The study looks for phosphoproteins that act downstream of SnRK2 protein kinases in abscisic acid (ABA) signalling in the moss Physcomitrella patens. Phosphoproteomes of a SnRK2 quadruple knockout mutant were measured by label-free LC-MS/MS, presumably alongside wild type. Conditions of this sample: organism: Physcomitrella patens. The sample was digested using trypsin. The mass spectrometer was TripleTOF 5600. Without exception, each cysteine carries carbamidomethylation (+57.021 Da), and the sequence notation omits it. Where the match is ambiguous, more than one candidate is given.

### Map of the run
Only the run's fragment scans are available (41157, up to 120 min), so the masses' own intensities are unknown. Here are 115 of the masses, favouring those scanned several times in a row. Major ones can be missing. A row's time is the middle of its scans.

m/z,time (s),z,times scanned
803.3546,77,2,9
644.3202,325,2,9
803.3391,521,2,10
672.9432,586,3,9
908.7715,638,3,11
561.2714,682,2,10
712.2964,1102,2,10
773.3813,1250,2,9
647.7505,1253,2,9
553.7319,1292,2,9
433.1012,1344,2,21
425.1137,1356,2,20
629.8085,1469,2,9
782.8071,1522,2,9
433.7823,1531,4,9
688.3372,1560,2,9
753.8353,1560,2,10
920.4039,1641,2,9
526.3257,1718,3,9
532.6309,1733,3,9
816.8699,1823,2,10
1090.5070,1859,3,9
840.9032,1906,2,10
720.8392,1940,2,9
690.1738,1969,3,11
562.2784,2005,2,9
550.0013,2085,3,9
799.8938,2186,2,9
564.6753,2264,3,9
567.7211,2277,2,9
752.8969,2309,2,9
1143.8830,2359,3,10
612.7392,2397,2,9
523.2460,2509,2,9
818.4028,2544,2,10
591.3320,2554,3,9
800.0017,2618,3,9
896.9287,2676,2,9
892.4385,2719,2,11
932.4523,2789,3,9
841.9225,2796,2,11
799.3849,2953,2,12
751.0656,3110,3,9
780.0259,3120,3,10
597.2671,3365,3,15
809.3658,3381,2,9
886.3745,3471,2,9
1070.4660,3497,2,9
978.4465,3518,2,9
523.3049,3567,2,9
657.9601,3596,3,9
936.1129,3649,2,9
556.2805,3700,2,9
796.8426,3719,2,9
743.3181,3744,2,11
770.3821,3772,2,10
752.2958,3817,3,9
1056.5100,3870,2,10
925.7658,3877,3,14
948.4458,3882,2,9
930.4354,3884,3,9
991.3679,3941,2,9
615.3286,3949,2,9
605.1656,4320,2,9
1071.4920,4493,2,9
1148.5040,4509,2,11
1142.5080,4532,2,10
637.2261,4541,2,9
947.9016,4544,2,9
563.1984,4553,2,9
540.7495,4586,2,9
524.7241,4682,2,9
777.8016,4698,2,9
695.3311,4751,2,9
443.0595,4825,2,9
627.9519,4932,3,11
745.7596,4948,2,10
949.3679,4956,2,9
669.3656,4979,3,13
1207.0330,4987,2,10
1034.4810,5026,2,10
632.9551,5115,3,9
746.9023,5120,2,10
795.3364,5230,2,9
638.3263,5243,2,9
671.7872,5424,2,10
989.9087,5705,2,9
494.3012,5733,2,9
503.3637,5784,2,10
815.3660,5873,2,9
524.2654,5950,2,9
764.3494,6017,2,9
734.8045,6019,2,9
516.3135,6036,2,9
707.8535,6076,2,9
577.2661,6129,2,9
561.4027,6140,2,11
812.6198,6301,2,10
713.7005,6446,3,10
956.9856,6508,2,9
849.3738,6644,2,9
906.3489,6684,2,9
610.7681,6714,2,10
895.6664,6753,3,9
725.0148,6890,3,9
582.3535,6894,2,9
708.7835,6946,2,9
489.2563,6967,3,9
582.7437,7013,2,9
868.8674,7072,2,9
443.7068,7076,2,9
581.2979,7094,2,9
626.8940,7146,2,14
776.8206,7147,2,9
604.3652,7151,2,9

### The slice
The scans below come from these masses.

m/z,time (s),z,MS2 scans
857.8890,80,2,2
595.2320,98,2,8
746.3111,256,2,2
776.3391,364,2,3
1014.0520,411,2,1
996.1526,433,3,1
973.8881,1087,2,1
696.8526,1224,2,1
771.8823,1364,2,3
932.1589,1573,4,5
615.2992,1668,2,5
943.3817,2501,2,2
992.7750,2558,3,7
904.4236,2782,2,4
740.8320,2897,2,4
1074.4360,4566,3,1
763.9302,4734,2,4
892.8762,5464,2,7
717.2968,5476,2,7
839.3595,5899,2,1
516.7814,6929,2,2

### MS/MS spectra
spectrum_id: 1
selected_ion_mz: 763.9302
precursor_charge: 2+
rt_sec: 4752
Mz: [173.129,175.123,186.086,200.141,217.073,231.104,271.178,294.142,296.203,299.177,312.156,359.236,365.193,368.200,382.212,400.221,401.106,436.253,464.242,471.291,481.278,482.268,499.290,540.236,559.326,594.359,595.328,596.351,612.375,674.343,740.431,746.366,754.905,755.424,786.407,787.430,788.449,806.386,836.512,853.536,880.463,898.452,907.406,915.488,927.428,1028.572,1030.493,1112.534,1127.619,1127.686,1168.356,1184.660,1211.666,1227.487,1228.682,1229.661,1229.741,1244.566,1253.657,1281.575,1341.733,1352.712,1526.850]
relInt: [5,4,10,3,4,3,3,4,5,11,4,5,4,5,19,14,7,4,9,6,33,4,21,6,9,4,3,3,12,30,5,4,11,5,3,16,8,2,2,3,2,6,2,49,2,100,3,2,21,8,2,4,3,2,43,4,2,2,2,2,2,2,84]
Assignment: ANITVIQIDEAALR
Assignment confidence: firm, 99%
Not ruled out: -
Ion assignments:
- 186.086: b2
- 271.178: a3
- 299.177: b3
- 359.236: y3
- 382.212: b4-H2O
- 400.221: b4
- 471.291: a5
- 481.278: b5-H2O
- 482.268: b5-NH3
- 499.290: b5
- 559.326: y5
- 594.359: b6-H2O
- 612.375: b6
- 674.343: y6
- 740.431: b7
- 755.424: prec-NH3++
- 787.430: y7
- 898.452: y8-NH3
- 915.488: y8
- 1028.572: y9
- 1211.666: y11-NH3
- 1228.682: y11
- 1526.850: prec

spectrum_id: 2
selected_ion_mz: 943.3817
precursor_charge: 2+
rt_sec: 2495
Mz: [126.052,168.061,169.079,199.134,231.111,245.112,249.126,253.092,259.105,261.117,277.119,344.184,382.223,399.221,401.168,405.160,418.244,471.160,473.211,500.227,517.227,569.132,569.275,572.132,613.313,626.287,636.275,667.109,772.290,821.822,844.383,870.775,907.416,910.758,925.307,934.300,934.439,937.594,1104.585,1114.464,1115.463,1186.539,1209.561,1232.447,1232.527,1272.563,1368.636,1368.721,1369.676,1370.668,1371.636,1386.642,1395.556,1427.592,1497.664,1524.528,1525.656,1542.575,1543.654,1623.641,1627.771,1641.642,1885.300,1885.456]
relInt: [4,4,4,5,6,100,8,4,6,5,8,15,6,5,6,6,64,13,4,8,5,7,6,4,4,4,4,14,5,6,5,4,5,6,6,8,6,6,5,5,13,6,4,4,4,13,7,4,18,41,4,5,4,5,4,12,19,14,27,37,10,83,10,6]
Assignment: EFVDYS[+79.9663]SEHDGPVVPE
Assignment confidence: speculative, 25%
Not ruled out: EFVDYSS[+79.9663]EHDGPVVPE, speculative, 10%
Ion assignments (best match):
- 245.112: y2
- 249.126: a2
- 253.092: internal HD
- 259.105: b2-H2O
- 277.119: b2
- 344.184: y3
- 473.211: b4-H2O
- 636.275: b5-H2O
- 1395.556: y12
- 1542.575: b13
- 1543.654: b14-H3PO4
- 1623.641: b14-H2O
- 1641.642: b14

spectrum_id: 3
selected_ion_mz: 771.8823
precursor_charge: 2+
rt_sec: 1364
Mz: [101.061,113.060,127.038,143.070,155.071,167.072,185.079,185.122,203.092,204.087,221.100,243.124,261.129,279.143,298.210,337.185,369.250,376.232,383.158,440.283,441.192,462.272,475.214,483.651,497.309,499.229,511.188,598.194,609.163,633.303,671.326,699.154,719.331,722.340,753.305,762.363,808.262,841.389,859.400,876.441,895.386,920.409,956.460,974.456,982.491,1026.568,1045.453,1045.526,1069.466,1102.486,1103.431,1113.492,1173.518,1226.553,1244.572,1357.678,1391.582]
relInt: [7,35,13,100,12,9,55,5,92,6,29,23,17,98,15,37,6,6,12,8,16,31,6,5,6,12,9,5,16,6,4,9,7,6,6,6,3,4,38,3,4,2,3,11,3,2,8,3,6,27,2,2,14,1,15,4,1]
Assignment: ALLAAGADPELEDEK as its M+1 isotope
Assignment confidence: good, 90%
Not ruled out: -
Ion assignments:
- 298.210: b3
- 369.250: b4
- 440.283: b5
- 497.309: b6
- 633.303: y5
- 762.363: y6
- 841.389: y7-H2O
- 859.400: y7
- 1045.453: y9
- 1102.486: y10
- 1173.518: y11
- 1226.553: y12-H2O
- 1244.572: y12

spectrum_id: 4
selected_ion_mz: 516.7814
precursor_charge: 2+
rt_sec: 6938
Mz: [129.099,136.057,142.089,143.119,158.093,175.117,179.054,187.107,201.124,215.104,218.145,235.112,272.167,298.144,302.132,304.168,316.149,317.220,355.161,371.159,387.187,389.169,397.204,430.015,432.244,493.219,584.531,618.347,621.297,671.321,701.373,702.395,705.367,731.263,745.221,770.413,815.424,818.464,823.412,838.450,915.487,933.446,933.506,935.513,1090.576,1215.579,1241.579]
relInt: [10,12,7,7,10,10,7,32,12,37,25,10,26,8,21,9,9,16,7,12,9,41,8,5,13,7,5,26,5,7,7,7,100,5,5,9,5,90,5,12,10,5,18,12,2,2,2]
Assignment: VDISSVDVAK
Assignment confidence: firm, 99%
Not ruled out: -
Ion assignments:
- 187.107: a2
- 201.124: y2-NH3
- 215.104: b2
- 316.149: internal DIS
- 317.220: y3
- 389.169: internal SSVD
- 397.204: b4-H2O
- 432.244: y4
- 618.347: y6
- 705.367: y7
- 815.424: b8
- 818.464: y8
- 915.487: y9-H2O
- 933.506: y9

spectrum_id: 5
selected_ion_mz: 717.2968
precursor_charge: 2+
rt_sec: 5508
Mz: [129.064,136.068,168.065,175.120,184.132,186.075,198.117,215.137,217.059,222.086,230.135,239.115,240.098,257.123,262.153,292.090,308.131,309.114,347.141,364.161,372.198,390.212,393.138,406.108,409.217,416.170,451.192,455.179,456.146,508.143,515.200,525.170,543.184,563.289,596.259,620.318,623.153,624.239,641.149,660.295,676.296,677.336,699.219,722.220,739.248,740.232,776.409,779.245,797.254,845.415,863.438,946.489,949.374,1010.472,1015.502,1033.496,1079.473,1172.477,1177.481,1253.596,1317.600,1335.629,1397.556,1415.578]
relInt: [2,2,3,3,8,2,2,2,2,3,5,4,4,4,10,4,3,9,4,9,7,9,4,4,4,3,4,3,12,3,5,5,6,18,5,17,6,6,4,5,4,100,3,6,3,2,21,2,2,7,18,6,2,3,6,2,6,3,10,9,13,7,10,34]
Assignment: QQS[+79.9663]M[+15.9949]SVGGPGFSR
Assignment confidence: firm, 99%
Not ruled out: -
Ion assignments:
- 175.120: y1
- 239.115: b2-H2O
- 240.098: b2-NH3
- 257.123: b2
- 262.153: y2
- 406.108: b3-H2O
- 409.217: y3
- 563.289: y5
- 620.318: y6
- 677.336: y7
- 739.248: b6-H2O
- 740.232: b6-NH3
- 776.409: y8
- 797.254: b7-NH3
- 845.415: y9-H2O
- 863.438: y9
- 1010.472: y10
- 1079.473: y11-H3PO4
- 1177.481: y11

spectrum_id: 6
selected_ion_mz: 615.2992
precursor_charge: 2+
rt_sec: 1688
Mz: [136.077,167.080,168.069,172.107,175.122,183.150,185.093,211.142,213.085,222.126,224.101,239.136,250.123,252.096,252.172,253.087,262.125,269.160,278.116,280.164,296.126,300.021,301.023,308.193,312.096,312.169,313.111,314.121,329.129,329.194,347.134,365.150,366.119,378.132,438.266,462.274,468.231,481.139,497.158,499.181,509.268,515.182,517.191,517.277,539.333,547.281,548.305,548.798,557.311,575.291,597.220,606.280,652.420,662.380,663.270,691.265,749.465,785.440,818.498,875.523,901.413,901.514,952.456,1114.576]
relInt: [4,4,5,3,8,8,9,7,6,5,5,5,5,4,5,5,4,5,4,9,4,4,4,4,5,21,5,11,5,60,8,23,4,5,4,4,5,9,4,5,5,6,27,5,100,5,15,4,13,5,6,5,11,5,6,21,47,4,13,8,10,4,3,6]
Assignment: DPTS[+79.9663]PIPIPGR
Assignment confidence: firm, 98%
Not ruled out: -
Ion assignments:
- 175.122: y1
- 185.093: a2
- 213.085: b2
- 296.126: b3-H2O
- 312.169: y3-NH3
- 329.194: y3
- 481.139: b4
- 509.268: y9++
- 539.333: y5
- 652.420: y6
- 691.265: b6
- 749.465: y7
- 818.498: y8-H3PO4
- 901.413: b8
- 1114.576: y10

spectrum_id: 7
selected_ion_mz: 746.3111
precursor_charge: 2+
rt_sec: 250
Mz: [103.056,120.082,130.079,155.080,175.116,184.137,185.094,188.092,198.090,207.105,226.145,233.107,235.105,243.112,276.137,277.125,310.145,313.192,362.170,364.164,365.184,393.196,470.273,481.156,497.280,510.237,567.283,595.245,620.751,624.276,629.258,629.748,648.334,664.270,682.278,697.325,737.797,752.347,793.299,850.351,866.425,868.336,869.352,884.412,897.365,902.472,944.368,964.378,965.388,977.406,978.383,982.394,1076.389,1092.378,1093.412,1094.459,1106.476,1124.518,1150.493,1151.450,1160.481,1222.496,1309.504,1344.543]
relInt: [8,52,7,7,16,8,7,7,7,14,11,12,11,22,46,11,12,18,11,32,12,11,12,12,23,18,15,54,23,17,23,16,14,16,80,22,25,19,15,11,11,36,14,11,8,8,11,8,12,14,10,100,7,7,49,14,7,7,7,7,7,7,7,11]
Assignment: FSFQNGESPSS[+79.9663]PK
Assignment confidence: good, 95%
Not ruled out: -
Ion assignments:
- 120.082: imm F
- 235.105: b2
- 313.192: y3-H3PO4
- 364.164: b3-H2O
- 497.280: y5-H3PO4
- 510.237: b4
- 595.245: y5
- 620.751: y11-NH3++
- 624.276: b5
- 629.258: y11++
- 664.270: b6-NH3
- 682.278: y6
- 697.325: prec-H3PO4++
- 737.797: prec-NH3++
- 793.299: y7-H2O
- 868.336: y8
- 884.412: y9-H3PO4
- 897.365: b8
- 964.378: y9-H2O
- 977.406: b9-NH3
- 982.394: y9
- 1093.412: y10-NH3
- 1150.493: b11-H3PO4
- 1344.543: y12

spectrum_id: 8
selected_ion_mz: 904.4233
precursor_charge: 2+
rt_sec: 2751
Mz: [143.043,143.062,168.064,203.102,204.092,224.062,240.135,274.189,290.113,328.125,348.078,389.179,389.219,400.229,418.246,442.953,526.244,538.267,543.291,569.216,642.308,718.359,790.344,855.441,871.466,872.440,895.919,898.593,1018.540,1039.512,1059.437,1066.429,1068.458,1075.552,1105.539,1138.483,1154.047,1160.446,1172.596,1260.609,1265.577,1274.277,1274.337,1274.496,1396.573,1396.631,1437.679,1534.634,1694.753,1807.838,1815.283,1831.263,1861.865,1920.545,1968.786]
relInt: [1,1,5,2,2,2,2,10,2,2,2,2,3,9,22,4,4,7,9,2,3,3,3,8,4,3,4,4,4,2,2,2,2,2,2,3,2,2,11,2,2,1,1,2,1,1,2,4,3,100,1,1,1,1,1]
Assignment: IPSNGS[+79.9663]PGFSIQPGDVR
Assignment confidence: firm, 98%
Not ruled out: -
Ion assignments:
- 274.189: y2
- 389.219: y3
- 538.267: b6-H3PO4
- 543.291: y5
- 790.344: y15-H2O++
- 855.441: prec-H3PO4++
- 871.466: y8
- 895.919: prec-NH3++
- 1018.540: y9
- 1039.512: b11-H3PO4
- 1075.552: y10
- 1172.596: y11
- 1265.577: b12
- 1396.631: y13
- 1534.634: b15
- 1694.753: y16
- 1807.838: prec

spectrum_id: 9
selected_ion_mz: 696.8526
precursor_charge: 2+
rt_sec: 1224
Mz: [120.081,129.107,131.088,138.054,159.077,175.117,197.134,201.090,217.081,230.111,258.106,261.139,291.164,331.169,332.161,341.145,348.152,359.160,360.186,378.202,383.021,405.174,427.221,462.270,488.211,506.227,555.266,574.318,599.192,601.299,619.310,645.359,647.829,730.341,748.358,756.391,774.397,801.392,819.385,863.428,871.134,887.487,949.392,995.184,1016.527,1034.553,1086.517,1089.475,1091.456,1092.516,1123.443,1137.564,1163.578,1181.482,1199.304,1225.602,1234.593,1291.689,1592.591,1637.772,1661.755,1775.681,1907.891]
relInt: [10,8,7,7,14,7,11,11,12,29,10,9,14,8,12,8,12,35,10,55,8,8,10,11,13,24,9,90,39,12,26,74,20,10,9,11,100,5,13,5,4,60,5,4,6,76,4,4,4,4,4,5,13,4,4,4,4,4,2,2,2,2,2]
Assignment: TGAEFLEAPVSGSK
Assignment confidence: firm, 99%
Not ruled out: -
Ion assignments:
- 120.081: imm F
- 159.077: b2
- 230.111: b3
- 291.164: y3
- 341.145: b4-H2O
- 359.160: b4
- 360.186: y4-H2O
- 378.202: y4
- 488.211: b5-H2O
- 506.227: b5
- 574.318: y6
- 601.299: b6-H2O
- 619.310: b6
- 645.359: y7
- 730.341: b7-H2O
- 748.358: b7
- 756.391: y8-H2O
- 774.397: y8
- 801.392: b8-H2O
- 819.385: b8
- 887.487: y9
- 1016.527: y10-H2O
- 1034.553: y10
- 1163.578: y11

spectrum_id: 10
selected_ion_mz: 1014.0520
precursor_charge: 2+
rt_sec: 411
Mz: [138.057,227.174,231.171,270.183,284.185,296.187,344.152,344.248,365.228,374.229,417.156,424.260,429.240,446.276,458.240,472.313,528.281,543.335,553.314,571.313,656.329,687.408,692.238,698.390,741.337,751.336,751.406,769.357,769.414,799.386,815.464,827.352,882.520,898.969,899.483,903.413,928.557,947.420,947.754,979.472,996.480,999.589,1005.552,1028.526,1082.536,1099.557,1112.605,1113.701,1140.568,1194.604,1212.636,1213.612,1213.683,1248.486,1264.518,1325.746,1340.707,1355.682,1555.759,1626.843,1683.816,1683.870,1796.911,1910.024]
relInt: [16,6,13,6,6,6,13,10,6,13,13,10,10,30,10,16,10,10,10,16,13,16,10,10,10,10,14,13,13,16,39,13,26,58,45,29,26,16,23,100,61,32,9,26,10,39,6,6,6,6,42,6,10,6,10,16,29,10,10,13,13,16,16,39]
Assignment: GVITAEDTQLAIQSGAAGIIV
Assignment confidence: firm, 99%
Not ruled out: -
Ion assignments:
- 231.171: y2
- 270.183: b3
- 344.248: y3
- 424.260: b5-H2O
- 472.313: y5
- 571.313: b6
- 687.408: y8
- 815.464: y9
- 928.557: y10
- 999.589: y11
- 1005.552: prec-NH3++
- 1028.526: b10
- 1082.536: b11-NH3
- 1099.557: b11
- 1212.636: b12
- 1340.707: b13
- 1626.843: b17
- 1683.870: b18
- 1796.911: b19
- 1910.024: b20

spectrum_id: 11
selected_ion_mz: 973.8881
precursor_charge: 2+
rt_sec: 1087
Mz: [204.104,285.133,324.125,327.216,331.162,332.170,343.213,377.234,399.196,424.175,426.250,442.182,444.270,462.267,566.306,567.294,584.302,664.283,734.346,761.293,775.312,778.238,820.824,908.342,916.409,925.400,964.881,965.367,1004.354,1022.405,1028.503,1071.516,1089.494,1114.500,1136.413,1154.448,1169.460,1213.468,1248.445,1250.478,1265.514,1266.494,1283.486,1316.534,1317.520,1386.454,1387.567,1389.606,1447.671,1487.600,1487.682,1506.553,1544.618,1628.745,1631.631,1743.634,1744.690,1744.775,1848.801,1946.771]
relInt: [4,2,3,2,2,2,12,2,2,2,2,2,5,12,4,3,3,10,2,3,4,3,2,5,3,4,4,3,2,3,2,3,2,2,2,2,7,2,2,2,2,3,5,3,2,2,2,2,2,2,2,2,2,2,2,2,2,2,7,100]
Assignment: GGSGGSGGNFFNDEPGS[+79.9663]PAR
Assignment confidence: firm, 99%
Not ruled out: -
Ion assignments:
- 343.213: y3
- 566.306: y6-H3PO4
- 664.283: y6
- 761.293: b10-NH3
- 775.312: y7-H2O
- 908.342: y8
- 964.881: prec-H2O++
- 965.367: prec-NH3++
- 1022.405: y9
- 1154.448: b13
- 1169.460: y10
- 1283.486: b14
- 1316.534: y11
- 1389.606: y13-H3PO4
- 1487.600: y13
- 1544.618: y14
- 1631.631: y15
- 1946.771: prec

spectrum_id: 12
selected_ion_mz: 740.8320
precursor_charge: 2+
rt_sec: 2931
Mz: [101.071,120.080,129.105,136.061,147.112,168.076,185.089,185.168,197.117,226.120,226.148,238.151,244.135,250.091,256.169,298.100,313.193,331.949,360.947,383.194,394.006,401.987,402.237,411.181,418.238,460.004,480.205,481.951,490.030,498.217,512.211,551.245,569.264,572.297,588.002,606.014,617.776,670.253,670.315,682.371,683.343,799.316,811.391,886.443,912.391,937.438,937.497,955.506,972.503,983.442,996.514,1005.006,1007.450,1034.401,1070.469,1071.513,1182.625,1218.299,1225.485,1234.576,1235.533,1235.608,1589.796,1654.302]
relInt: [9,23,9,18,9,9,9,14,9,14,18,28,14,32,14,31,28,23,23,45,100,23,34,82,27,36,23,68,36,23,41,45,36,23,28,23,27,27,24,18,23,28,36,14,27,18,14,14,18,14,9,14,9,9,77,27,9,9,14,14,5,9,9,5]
Assignment: [-17.0265]-QADISALESATPS[+79.9663]K
Assignment confidence: fair, 80%
Not ruled out: [-17.0265]-QADISALESAT[+79.9663]PSK, speculative, 20%
Ion assignments (best match):
- 101.071: imm Q
- 147.112: y1
- 298.100: b3
- 313.193: y3-H3PO4
- 383.194: a4
- 411.181: b4
- 480.205: b5-H2O
- 498.217: b5
- 512.211: y4
- 551.245: b6-H2O
- 569.264: b6
- 572.297: y6-H3PO4
- 799.316: y7
- 811.391: b8
- 912.391: y8
- 972.503: y10-H3PO4
- 983.442: y9
- 1070.469: y10

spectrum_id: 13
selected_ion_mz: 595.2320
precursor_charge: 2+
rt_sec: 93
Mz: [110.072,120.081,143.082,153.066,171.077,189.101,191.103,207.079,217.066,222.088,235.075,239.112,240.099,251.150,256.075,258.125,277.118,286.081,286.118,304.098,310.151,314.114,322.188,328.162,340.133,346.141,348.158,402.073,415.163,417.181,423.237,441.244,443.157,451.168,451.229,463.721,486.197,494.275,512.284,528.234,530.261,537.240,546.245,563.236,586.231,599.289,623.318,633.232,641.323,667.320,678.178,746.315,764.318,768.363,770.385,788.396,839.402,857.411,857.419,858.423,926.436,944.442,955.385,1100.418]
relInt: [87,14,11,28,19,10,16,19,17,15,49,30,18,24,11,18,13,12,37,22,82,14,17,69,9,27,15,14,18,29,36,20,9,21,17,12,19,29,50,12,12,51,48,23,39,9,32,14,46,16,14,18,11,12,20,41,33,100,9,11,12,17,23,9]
Assignment: M[+15.9949]SS[+79.9663]FEALHTA
Assignment confidence: good, 95%
Not ruled out: -
Ion assignments:
- 110.072: imm H
- 120.081: imm F
- 171.077: b2-CH4SO
- 191.103: y2
- 207.079: a2
- 217.066: b2-H2O
- 235.075: b2
- 239.112: internal HT
- 251.150: internal LH
- 277.118: internal FE
- 304.098: b3-H3PO4
- 310.151: y3-H2O
- 322.188: internal ALH
- 328.162: y3
- 348.158: internal FEA
- 402.073: b3
- 423.237: y4-H2O
- 441.244: y4
- 451.168: b4-H3PO4
- 451.229: internal EALH
- 494.275: y5-H2O
- 512.284: y5
- 546.245: prec-H3PO4++
- 563.236: prec-CH4SO++
- 586.231: prec-H2O++
- 623.318: y6-H2O
- 641.323: y6
- 678.178: b5
- 764.318: b7-H3PO4
- 770.385: y7-H2O
- 788.396: y7
- 857.419: y8-H3PO4
- 944.442: y9-H3PO4
- 955.385: y8
- 1100.418: b9

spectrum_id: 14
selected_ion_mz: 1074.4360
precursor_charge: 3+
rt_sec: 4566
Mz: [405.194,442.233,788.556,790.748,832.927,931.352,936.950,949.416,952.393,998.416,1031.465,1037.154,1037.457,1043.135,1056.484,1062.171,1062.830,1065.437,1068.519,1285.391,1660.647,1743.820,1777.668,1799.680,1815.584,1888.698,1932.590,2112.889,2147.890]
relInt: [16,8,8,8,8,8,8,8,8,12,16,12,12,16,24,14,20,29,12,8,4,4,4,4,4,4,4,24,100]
Assignment: not identified

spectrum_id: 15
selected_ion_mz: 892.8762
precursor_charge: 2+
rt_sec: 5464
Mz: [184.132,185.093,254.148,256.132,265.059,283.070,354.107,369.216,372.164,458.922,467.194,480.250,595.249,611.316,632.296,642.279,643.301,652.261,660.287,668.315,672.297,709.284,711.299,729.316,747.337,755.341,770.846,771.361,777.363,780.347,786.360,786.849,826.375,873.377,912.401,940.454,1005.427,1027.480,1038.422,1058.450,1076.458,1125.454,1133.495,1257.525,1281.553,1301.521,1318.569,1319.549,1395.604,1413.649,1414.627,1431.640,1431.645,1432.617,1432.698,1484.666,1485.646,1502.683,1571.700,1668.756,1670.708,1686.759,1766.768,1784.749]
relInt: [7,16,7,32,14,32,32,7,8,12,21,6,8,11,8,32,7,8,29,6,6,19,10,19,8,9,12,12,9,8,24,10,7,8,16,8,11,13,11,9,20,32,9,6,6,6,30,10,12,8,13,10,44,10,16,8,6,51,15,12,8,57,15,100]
Assignment: SGSGTGGGVSGSNAGGQIAS[+79.9663]P
Assignment confidence: firm, 99%
Not ruled out: -
Ion assignments:
- 185.093: y2-H3PO4
- 256.132: y3-H3PO4
- 265.059: y2-H2O
- 283.070: y2
- 354.107: y3
- 369.216: y4-H3PO4
- 467.194: y4
- 595.249: y5
- 611.316: y7-H3PO4
- 632.296: a9
- 642.279: b9-H2O
- 652.261: y6
- 660.287: b9
- 709.284: y7
- 729.316: b10-H2O
- 747.337: b10
- 873.377: b12-H2O
- 940.454: y11-H3PO4
- 1005.427: b13
- 1027.480: y12-H3PO4
- 1038.422: y11
- 1058.450: b14-H2O
- 1076.458: b14
- 1125.454: y12
- 1133.495: b15
- 1281.553: y14
- 1301.521: b17-NH3
- 1318.569: b17
- 1395.604: y16
- 1413.649: b18-H2O
- 1414.627: b18-NH3
- 1431.645: b18
- 1484.666: b19-H2O
- 1485.646: b19-NH3
- 1502.683: b19
- 1571.700: b20-H3PO4
- 1784.749: prec

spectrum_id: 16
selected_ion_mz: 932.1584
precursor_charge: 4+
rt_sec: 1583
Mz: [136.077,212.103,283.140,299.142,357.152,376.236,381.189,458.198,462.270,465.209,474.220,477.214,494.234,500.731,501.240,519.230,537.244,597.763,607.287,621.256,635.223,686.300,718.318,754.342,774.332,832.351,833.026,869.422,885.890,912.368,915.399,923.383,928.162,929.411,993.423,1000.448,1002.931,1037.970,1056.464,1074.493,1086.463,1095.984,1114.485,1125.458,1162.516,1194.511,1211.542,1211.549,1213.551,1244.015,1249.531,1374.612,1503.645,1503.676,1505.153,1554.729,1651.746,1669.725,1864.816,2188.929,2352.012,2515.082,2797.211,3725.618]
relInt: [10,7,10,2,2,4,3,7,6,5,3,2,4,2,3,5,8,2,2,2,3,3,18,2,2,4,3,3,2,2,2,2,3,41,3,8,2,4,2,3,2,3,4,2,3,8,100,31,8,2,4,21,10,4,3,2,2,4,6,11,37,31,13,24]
Assignment: TAAHSS[+79.9663]PPRGPSYNPSTGGTANYYPNAPNPYTSNH
Assignment confidence: tentative, 60%
Not ruled out: TAAHS[+79.9663]SPPRGPSYNPSTGGTANYYPNAPNPYTSNH, speculative, 20%; TAAHSSPPRGPSY[+79.9663]NPSTGGTANYYPNAPNPYTSNH, speculative, 5%
Ion assignments (best match):
- 136.077: imm Y
- 212.103: internal NP
- 283.140: internal PNA
- 357.152: y3
- 381.189: b4
- 458.198: y4
- 465.209: y8++
- 494.234: internal PNAPN
- 500.731: y9++
- 537.244: b6-H3PO4
- 597.763: y11-NH3++
- 621.256: y5
- 635.223: b6
- 686.300: b13-H2O++
- 718.318: y6
- 832.351: y7
- 885.890: b17-H2O++
- 912.368: y8-NH3
- 923.383: b18++
- 929.411: y8
- 993.423: b20-H2O++
- 1000.448: y9
- 1037.970: b21++
- 1086.463: b22-NH3++
- 1114.485: y10
- 1194.511: y11-NH3
- 1211.542: y11
- 1249.531: b24-NH3++
- 1374.612: y12
- 1503.645: b14
- 1651.746: y14
- 1669.725: b16-H2O
- 2188.929: b22
- 2352.012: b23
- 2515.082: b24
- 2797.211: b27
- 3725.618: prec

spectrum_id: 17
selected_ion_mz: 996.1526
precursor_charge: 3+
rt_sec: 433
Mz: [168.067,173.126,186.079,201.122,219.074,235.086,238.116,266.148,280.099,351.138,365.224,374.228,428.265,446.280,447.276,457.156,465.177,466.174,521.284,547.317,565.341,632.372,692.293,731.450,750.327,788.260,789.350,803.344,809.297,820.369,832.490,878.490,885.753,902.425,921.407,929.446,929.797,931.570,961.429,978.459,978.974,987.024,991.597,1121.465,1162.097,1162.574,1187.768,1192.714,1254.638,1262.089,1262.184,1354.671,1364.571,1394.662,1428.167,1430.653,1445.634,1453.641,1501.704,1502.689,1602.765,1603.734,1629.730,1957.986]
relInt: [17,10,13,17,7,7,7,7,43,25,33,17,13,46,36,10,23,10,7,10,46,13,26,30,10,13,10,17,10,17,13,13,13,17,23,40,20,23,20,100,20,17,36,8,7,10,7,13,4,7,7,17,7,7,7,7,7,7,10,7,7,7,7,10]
Assignment: TVPPAVPGIVFLSGGQSEEEATQNLNAM[+15.9949]N
Assignment confidence: good, 90%
Not ruled out: -
Ion assignments:
- 173.126: a2
- 201.122: b2
- 280.099: y2
- 351.138: y3
- 365.224: internal VPPA
- 465.177: y4
- 547.317: b6-H2O
- 565.341: b6
- 692.293: y6
- 803.344: y7-NH3
- 820.369: y7
- 832.490: b9
- 921.407: y8
- 931.570: b10

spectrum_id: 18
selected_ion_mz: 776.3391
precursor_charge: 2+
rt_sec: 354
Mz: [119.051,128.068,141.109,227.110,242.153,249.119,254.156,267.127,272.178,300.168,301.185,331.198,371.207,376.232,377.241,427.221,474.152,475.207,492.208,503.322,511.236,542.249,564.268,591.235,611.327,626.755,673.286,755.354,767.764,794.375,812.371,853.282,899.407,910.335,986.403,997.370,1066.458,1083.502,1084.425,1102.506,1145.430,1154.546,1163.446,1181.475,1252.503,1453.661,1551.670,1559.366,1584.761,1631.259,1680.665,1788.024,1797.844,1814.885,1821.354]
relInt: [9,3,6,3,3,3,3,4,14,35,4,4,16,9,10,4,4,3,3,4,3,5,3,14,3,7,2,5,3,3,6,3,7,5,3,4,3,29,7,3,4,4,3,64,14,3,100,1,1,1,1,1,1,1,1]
Assignment: LWAPSSGPEES[+79.9663]PSK
Assignment confidence: good, 95%
Not ruled out: -
Ion assignments:
- 272.178: a2
- 300.168: b2
- 331.198: y3
- 371.207: b3
- 542.249: y11-H3PO4++
- 591.235: y11++
- 626.755: y12++
- 755.354: y7-H3PO4
- 812.371: y8-H3PO4
- 899.407: y9-H3PO4
- 910.335: y8
- 997.370: y9
- 1083.502: y11-H3PO4
- 1084.425: y10
- 1154.546: y12-H3PO4
- 1163.446: y11-H2O
- 1181.475: y11
- 1252.503: y12
- 1551.670: prec

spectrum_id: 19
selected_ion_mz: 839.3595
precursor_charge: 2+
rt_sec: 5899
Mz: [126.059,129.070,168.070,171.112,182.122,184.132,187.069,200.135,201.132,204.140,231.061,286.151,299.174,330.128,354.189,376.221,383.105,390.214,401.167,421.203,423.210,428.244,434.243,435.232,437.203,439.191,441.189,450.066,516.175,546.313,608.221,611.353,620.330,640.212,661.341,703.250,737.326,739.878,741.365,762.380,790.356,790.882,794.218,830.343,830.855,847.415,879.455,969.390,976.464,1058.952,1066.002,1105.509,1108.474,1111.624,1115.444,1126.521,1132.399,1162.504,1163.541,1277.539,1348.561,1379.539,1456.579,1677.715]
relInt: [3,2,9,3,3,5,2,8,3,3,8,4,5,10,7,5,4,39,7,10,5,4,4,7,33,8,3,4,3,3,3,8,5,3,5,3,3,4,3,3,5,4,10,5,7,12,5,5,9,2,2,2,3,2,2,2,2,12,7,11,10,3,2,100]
Assignment: DDVADGEEGEDGLTAGK
Assignment confidence: firm, 99%
Not ruled out: -
Ion assignments:
- 231.061: b2
- 330.128: b3
- 376.221: y4
- 401.167: b4
- 661.341: y7
- 830.343: prec-H2O++
- 830.855: prec-NH3++
- 847.415: y9
- 976.464: y10
- 1105.509: y11
- 1132.399: b11
- 1162.504: y12
- 1277.539: y13
- 1348.561: y14
- 1456.579: b15-H2O
- 1677.715: prec

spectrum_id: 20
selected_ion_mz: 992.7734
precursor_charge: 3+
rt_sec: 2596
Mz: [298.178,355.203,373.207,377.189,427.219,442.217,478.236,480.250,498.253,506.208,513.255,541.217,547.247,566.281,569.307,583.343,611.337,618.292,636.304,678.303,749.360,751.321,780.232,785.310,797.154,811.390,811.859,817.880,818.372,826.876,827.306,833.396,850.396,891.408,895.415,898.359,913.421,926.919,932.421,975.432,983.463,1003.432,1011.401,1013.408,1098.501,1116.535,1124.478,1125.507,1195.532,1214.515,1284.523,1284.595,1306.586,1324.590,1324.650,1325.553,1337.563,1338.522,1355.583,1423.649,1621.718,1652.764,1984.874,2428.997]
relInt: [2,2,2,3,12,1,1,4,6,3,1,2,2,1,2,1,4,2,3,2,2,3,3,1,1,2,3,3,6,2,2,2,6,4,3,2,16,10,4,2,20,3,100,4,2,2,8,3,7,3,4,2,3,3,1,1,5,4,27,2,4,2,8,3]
Assignment: VYNTSADVTM[+15.9949]DAAPTVEAIPSTDAS[+79.9663]PEK
Assignment confidence: fair, 65%
Not ruled out: VYNTSADVTM[+15.9949]DAAPTVEAIPS[+79.9663]TDASPEK, speculative, 15%; VYNTSADVTM[+15.9949]DAAPTVEAIPST[+79.9663]DASPEK, speculative, 15%
Ion assignments (best match):
- 298.178: internal PTV
- 355.203: y3-H2O
- 373.207: y3
- 377.189: b3
- 427.219: internal PTVE
- 478.236: b4
- 506.208: y9++
- 547.247: b5-H2O
- 618.292: b6-H2O
- 636.304: b6
- 751.321: b7
- 827.306: y7
- 850.396: b8
- 913.421: y9-H3PO4
- 1011.401: y9
- 1124.478: y10
- 1195.532: y11
- 1284.523: b12
- 1324.590: y12
- 1337.563: b13-H2O
- 1355.583: b13
- 1423.649: y13
- 1621.718: y15
- 1652.764: b16

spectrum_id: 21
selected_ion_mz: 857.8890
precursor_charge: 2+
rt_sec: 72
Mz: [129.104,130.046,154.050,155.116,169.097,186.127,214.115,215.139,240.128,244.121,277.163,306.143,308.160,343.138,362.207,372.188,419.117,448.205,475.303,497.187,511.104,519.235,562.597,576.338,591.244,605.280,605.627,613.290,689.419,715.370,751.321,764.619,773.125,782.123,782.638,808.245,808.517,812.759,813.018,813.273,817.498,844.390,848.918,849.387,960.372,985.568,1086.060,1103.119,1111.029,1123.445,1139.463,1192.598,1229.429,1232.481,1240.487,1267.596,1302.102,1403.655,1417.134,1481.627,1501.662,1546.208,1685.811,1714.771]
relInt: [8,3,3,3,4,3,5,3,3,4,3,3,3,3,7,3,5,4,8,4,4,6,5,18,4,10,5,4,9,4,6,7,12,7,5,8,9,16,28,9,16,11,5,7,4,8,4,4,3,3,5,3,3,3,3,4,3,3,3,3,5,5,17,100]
Assignment: NVSM[+15.9949]DS[+79.9663]PAQITLQSK
Assignment confidence: firm, 99%
Not ruled out: -
Ion assignments:
- 129.104: y1-H2O
- 186.127: a2
- 214.115: b2
- 362.207: y3
- 576.338: y5
- 689.419: y6
- 751.321: y13++
- 849.387: prec-NH3++
- 985.568: y9
- 1139.463: b10
- 1240.487: b11
- 1267.596: y11
- 1481.627: b13
- 1501.662: y13
- 1714.771: prec

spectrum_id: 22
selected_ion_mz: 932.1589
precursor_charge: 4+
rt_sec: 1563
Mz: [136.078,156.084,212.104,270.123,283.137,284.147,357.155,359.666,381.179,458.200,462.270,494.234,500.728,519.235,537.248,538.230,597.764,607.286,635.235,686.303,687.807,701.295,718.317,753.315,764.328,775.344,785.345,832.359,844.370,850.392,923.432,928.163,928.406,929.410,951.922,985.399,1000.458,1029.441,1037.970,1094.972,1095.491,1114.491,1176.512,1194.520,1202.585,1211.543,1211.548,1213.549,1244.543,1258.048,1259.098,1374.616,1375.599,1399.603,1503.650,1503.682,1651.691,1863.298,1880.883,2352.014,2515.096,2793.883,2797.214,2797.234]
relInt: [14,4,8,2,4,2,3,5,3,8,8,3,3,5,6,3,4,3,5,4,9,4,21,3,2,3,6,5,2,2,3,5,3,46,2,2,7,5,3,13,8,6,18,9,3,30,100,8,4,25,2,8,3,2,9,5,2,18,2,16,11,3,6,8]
Assignment: TAAHSSPPRGPSY[+79.9663]NPSTGGTANYYPNAPNPYTSNH
Assignment confidence: fair, 80%
Not ruled out: -
Ion assignments:
- 136.078: imm Y
- 212.104: internal NP
- 270.123: y2
- 357.155: y3
- 359.666: y6++
- 458.200: y4
- 500.728: y9++
- 537.248: b6-H2O
- 538.230: internal NYYP
- 597.764: y11-NH3++
- 686.303: b13-H2O++
- 687.807: y12++
- 701.295: y6-NH3
- 718.317: y6
- 832.359: y7
- 844.370: b16++
- 929.410: y8
- 951.922: b19++
- 1000.458: y9
- 1029.441: b21-NH3++
- 1037.970: b21++
- 1094.972: b22++
- 1114.491: y10
- 1176.512: b23++
- 1194.520: y11-NH3
- 1211.543: y11
- 1258.048: b24++
- 1374.616: y12
- 1503.650: b14
- 1651.691: y14
- 2352.014: b23
- 2515.096: b24
- 2797.214: b27

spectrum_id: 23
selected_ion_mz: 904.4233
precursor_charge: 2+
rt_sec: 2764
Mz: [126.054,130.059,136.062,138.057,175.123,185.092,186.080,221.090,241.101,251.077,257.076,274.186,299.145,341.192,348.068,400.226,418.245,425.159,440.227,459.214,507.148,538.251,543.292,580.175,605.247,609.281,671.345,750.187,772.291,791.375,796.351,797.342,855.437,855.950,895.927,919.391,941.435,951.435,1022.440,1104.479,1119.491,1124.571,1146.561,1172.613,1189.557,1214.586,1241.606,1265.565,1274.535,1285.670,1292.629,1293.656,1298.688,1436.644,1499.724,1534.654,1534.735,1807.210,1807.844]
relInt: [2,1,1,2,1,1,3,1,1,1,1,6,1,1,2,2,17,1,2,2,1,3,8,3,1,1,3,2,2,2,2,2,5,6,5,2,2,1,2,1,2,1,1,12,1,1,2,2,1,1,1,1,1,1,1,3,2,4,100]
Same precursor as scan 8 and at about the same time. Shared peaks include that scan's b12, b15, y2, y5 and y11.
Assignment: IPSNGS[+79.9663]PGFSIQPGDVR
Assignment confidence: fair, 75%
Not ruled out: IPS[+79.9663]NGSPGFSIQPGDVR, speculative, 10%
Ion assignments (best match):
- 274.186: y2
- 538.251: b6-H3PO4
- 543.292: y5
- 671.345: y6
- 772.291: b8-H2O
- 855.437: prec-H3PO4++
- 1119.491: b11-H2O
- 1172.613: y11
- 1241.606: y12-H3PO4
- 1265.565: b12
- 1499.724: y15-H3PO4
- 1534.654: b15
- 1807.844: prec

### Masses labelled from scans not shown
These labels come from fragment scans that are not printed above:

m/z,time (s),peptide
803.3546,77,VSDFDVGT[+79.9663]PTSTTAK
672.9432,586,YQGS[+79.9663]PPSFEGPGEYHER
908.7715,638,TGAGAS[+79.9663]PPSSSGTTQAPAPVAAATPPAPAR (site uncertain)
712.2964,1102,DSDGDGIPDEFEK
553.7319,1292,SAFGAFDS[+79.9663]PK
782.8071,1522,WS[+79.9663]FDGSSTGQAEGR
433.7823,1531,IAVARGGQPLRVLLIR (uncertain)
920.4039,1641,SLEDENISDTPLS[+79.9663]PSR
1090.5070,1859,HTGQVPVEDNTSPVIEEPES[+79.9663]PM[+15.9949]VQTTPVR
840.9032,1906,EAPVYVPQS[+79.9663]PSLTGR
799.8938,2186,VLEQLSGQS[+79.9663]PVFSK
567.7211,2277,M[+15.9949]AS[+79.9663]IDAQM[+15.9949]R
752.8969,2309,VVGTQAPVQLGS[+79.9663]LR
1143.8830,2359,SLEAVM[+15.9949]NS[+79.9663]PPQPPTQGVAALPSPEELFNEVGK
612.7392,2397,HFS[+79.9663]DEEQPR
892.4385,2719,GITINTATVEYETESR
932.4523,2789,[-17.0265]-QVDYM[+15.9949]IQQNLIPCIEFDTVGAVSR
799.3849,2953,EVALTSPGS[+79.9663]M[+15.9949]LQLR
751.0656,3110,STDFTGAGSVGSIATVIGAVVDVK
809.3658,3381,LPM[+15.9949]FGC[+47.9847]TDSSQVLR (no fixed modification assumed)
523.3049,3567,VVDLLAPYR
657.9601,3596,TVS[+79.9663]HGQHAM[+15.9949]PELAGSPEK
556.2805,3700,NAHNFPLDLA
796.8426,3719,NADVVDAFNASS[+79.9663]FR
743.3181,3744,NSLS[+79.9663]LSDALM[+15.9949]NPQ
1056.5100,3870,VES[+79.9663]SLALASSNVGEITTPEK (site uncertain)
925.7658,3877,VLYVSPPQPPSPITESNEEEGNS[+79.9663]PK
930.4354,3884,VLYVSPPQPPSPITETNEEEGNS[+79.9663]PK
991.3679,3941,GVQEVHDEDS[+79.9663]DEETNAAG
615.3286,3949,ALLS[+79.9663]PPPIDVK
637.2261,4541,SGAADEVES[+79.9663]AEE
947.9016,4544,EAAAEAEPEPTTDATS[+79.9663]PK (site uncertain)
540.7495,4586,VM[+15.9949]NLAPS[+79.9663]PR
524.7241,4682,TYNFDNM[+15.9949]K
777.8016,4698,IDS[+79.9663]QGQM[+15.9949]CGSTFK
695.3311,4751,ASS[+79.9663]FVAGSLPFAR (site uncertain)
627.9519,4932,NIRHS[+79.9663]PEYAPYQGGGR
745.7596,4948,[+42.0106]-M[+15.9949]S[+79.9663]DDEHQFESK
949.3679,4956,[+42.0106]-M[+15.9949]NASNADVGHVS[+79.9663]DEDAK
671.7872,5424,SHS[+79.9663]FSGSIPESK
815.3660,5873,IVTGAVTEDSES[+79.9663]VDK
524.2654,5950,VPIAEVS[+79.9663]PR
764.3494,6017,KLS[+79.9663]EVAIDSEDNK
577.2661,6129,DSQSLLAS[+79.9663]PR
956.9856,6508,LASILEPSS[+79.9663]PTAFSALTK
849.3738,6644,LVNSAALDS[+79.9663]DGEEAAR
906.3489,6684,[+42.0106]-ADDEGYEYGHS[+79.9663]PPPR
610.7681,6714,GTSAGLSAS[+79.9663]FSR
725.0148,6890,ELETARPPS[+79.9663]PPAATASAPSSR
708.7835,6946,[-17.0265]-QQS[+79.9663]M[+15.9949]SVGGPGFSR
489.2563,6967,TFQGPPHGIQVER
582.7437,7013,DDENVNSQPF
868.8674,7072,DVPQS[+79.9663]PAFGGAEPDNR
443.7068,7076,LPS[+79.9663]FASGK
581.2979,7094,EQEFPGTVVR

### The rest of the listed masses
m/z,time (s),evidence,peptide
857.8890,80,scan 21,NVSM[+15.9949]DS[+79.9663]PAQITLQSK
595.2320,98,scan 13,M[+15.9949]SS[+79.9663]FEALHTA
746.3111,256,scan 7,FSFQNGESPSS[+79.9663]PK
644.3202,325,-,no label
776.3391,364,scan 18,LWAPSSGPEES[+79.9663]PSK
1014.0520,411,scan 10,GVITAEDTQLAIQSGAAGIIV
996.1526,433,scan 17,TVPPAVPGIVFLSGGQSEEEATQNLNAM[+15.9949]N
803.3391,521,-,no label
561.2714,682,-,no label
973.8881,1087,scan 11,GGSGGSGGNFFNDEPGS[+79.9663]PAR
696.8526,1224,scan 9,TGAEFLEAPVSGSK
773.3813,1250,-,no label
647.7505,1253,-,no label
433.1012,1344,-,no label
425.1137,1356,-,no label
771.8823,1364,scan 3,ALLAAGADPELEDEK as its M+1 isotope
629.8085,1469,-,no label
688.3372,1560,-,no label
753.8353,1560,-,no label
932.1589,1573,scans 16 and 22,TAAHSSPPRGPSY[+79.9663]NPSTGGTANYYPNAPNPYTSNH (uncertain)
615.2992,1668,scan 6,DPTS[+79.9663]PIPIPGR
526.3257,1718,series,"likely a PEG-type polymer or detergent, one of a series with steps of C2H4O"
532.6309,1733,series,"likely a PEG-type polymer or detergent, one of a series with steps of C2H4O"
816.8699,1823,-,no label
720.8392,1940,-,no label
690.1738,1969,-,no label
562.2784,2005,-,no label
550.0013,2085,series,"likely a PEG-type polymer or detergent, one of a series with steps of C2H4O"
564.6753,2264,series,"likely a PEG-type polymer or detergent, one of a series with steps of C2H4O"
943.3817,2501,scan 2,EFVDYS[+79.9663]SEHDGPVVPE (only a guess)
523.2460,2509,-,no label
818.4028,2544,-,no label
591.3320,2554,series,"likely a PEG-type polymer or detergent, one of a series with steps of C2H4O"
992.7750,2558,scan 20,VYNTSADVTM[+15.9949]DAAPTVEAIPSTDAS[+79.9663]PEK (site uncertain)
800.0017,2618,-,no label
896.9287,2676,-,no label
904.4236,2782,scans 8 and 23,IPSNGS[+79.9663]PGFSIQPGDVR
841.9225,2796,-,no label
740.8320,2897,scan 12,[-17.0265]-QADISALESATPS[+79.9663]K (site uncertain)
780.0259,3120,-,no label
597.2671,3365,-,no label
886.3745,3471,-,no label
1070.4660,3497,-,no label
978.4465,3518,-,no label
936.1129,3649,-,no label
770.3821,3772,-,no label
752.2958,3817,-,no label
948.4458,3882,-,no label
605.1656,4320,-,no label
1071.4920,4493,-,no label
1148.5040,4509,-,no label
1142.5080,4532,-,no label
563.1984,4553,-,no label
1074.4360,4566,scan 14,no label
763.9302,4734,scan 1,ANITVIQIDEAALR
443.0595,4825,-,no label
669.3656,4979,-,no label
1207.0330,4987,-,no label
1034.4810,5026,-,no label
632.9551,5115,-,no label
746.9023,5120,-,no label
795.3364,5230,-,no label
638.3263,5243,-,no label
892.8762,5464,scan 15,SGSGTGGGVSGSNAGGQIAS[+79.9663]P
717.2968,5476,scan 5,QQS[+79.9663]M[+15.9949]SVGGPGFSR
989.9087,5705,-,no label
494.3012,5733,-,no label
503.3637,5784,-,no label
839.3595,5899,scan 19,DDVADGEEGEDGLTAGK
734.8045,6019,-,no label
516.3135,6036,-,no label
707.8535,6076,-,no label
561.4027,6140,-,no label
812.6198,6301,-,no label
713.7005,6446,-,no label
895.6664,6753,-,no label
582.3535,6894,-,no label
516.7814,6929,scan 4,VDISSVDVAK
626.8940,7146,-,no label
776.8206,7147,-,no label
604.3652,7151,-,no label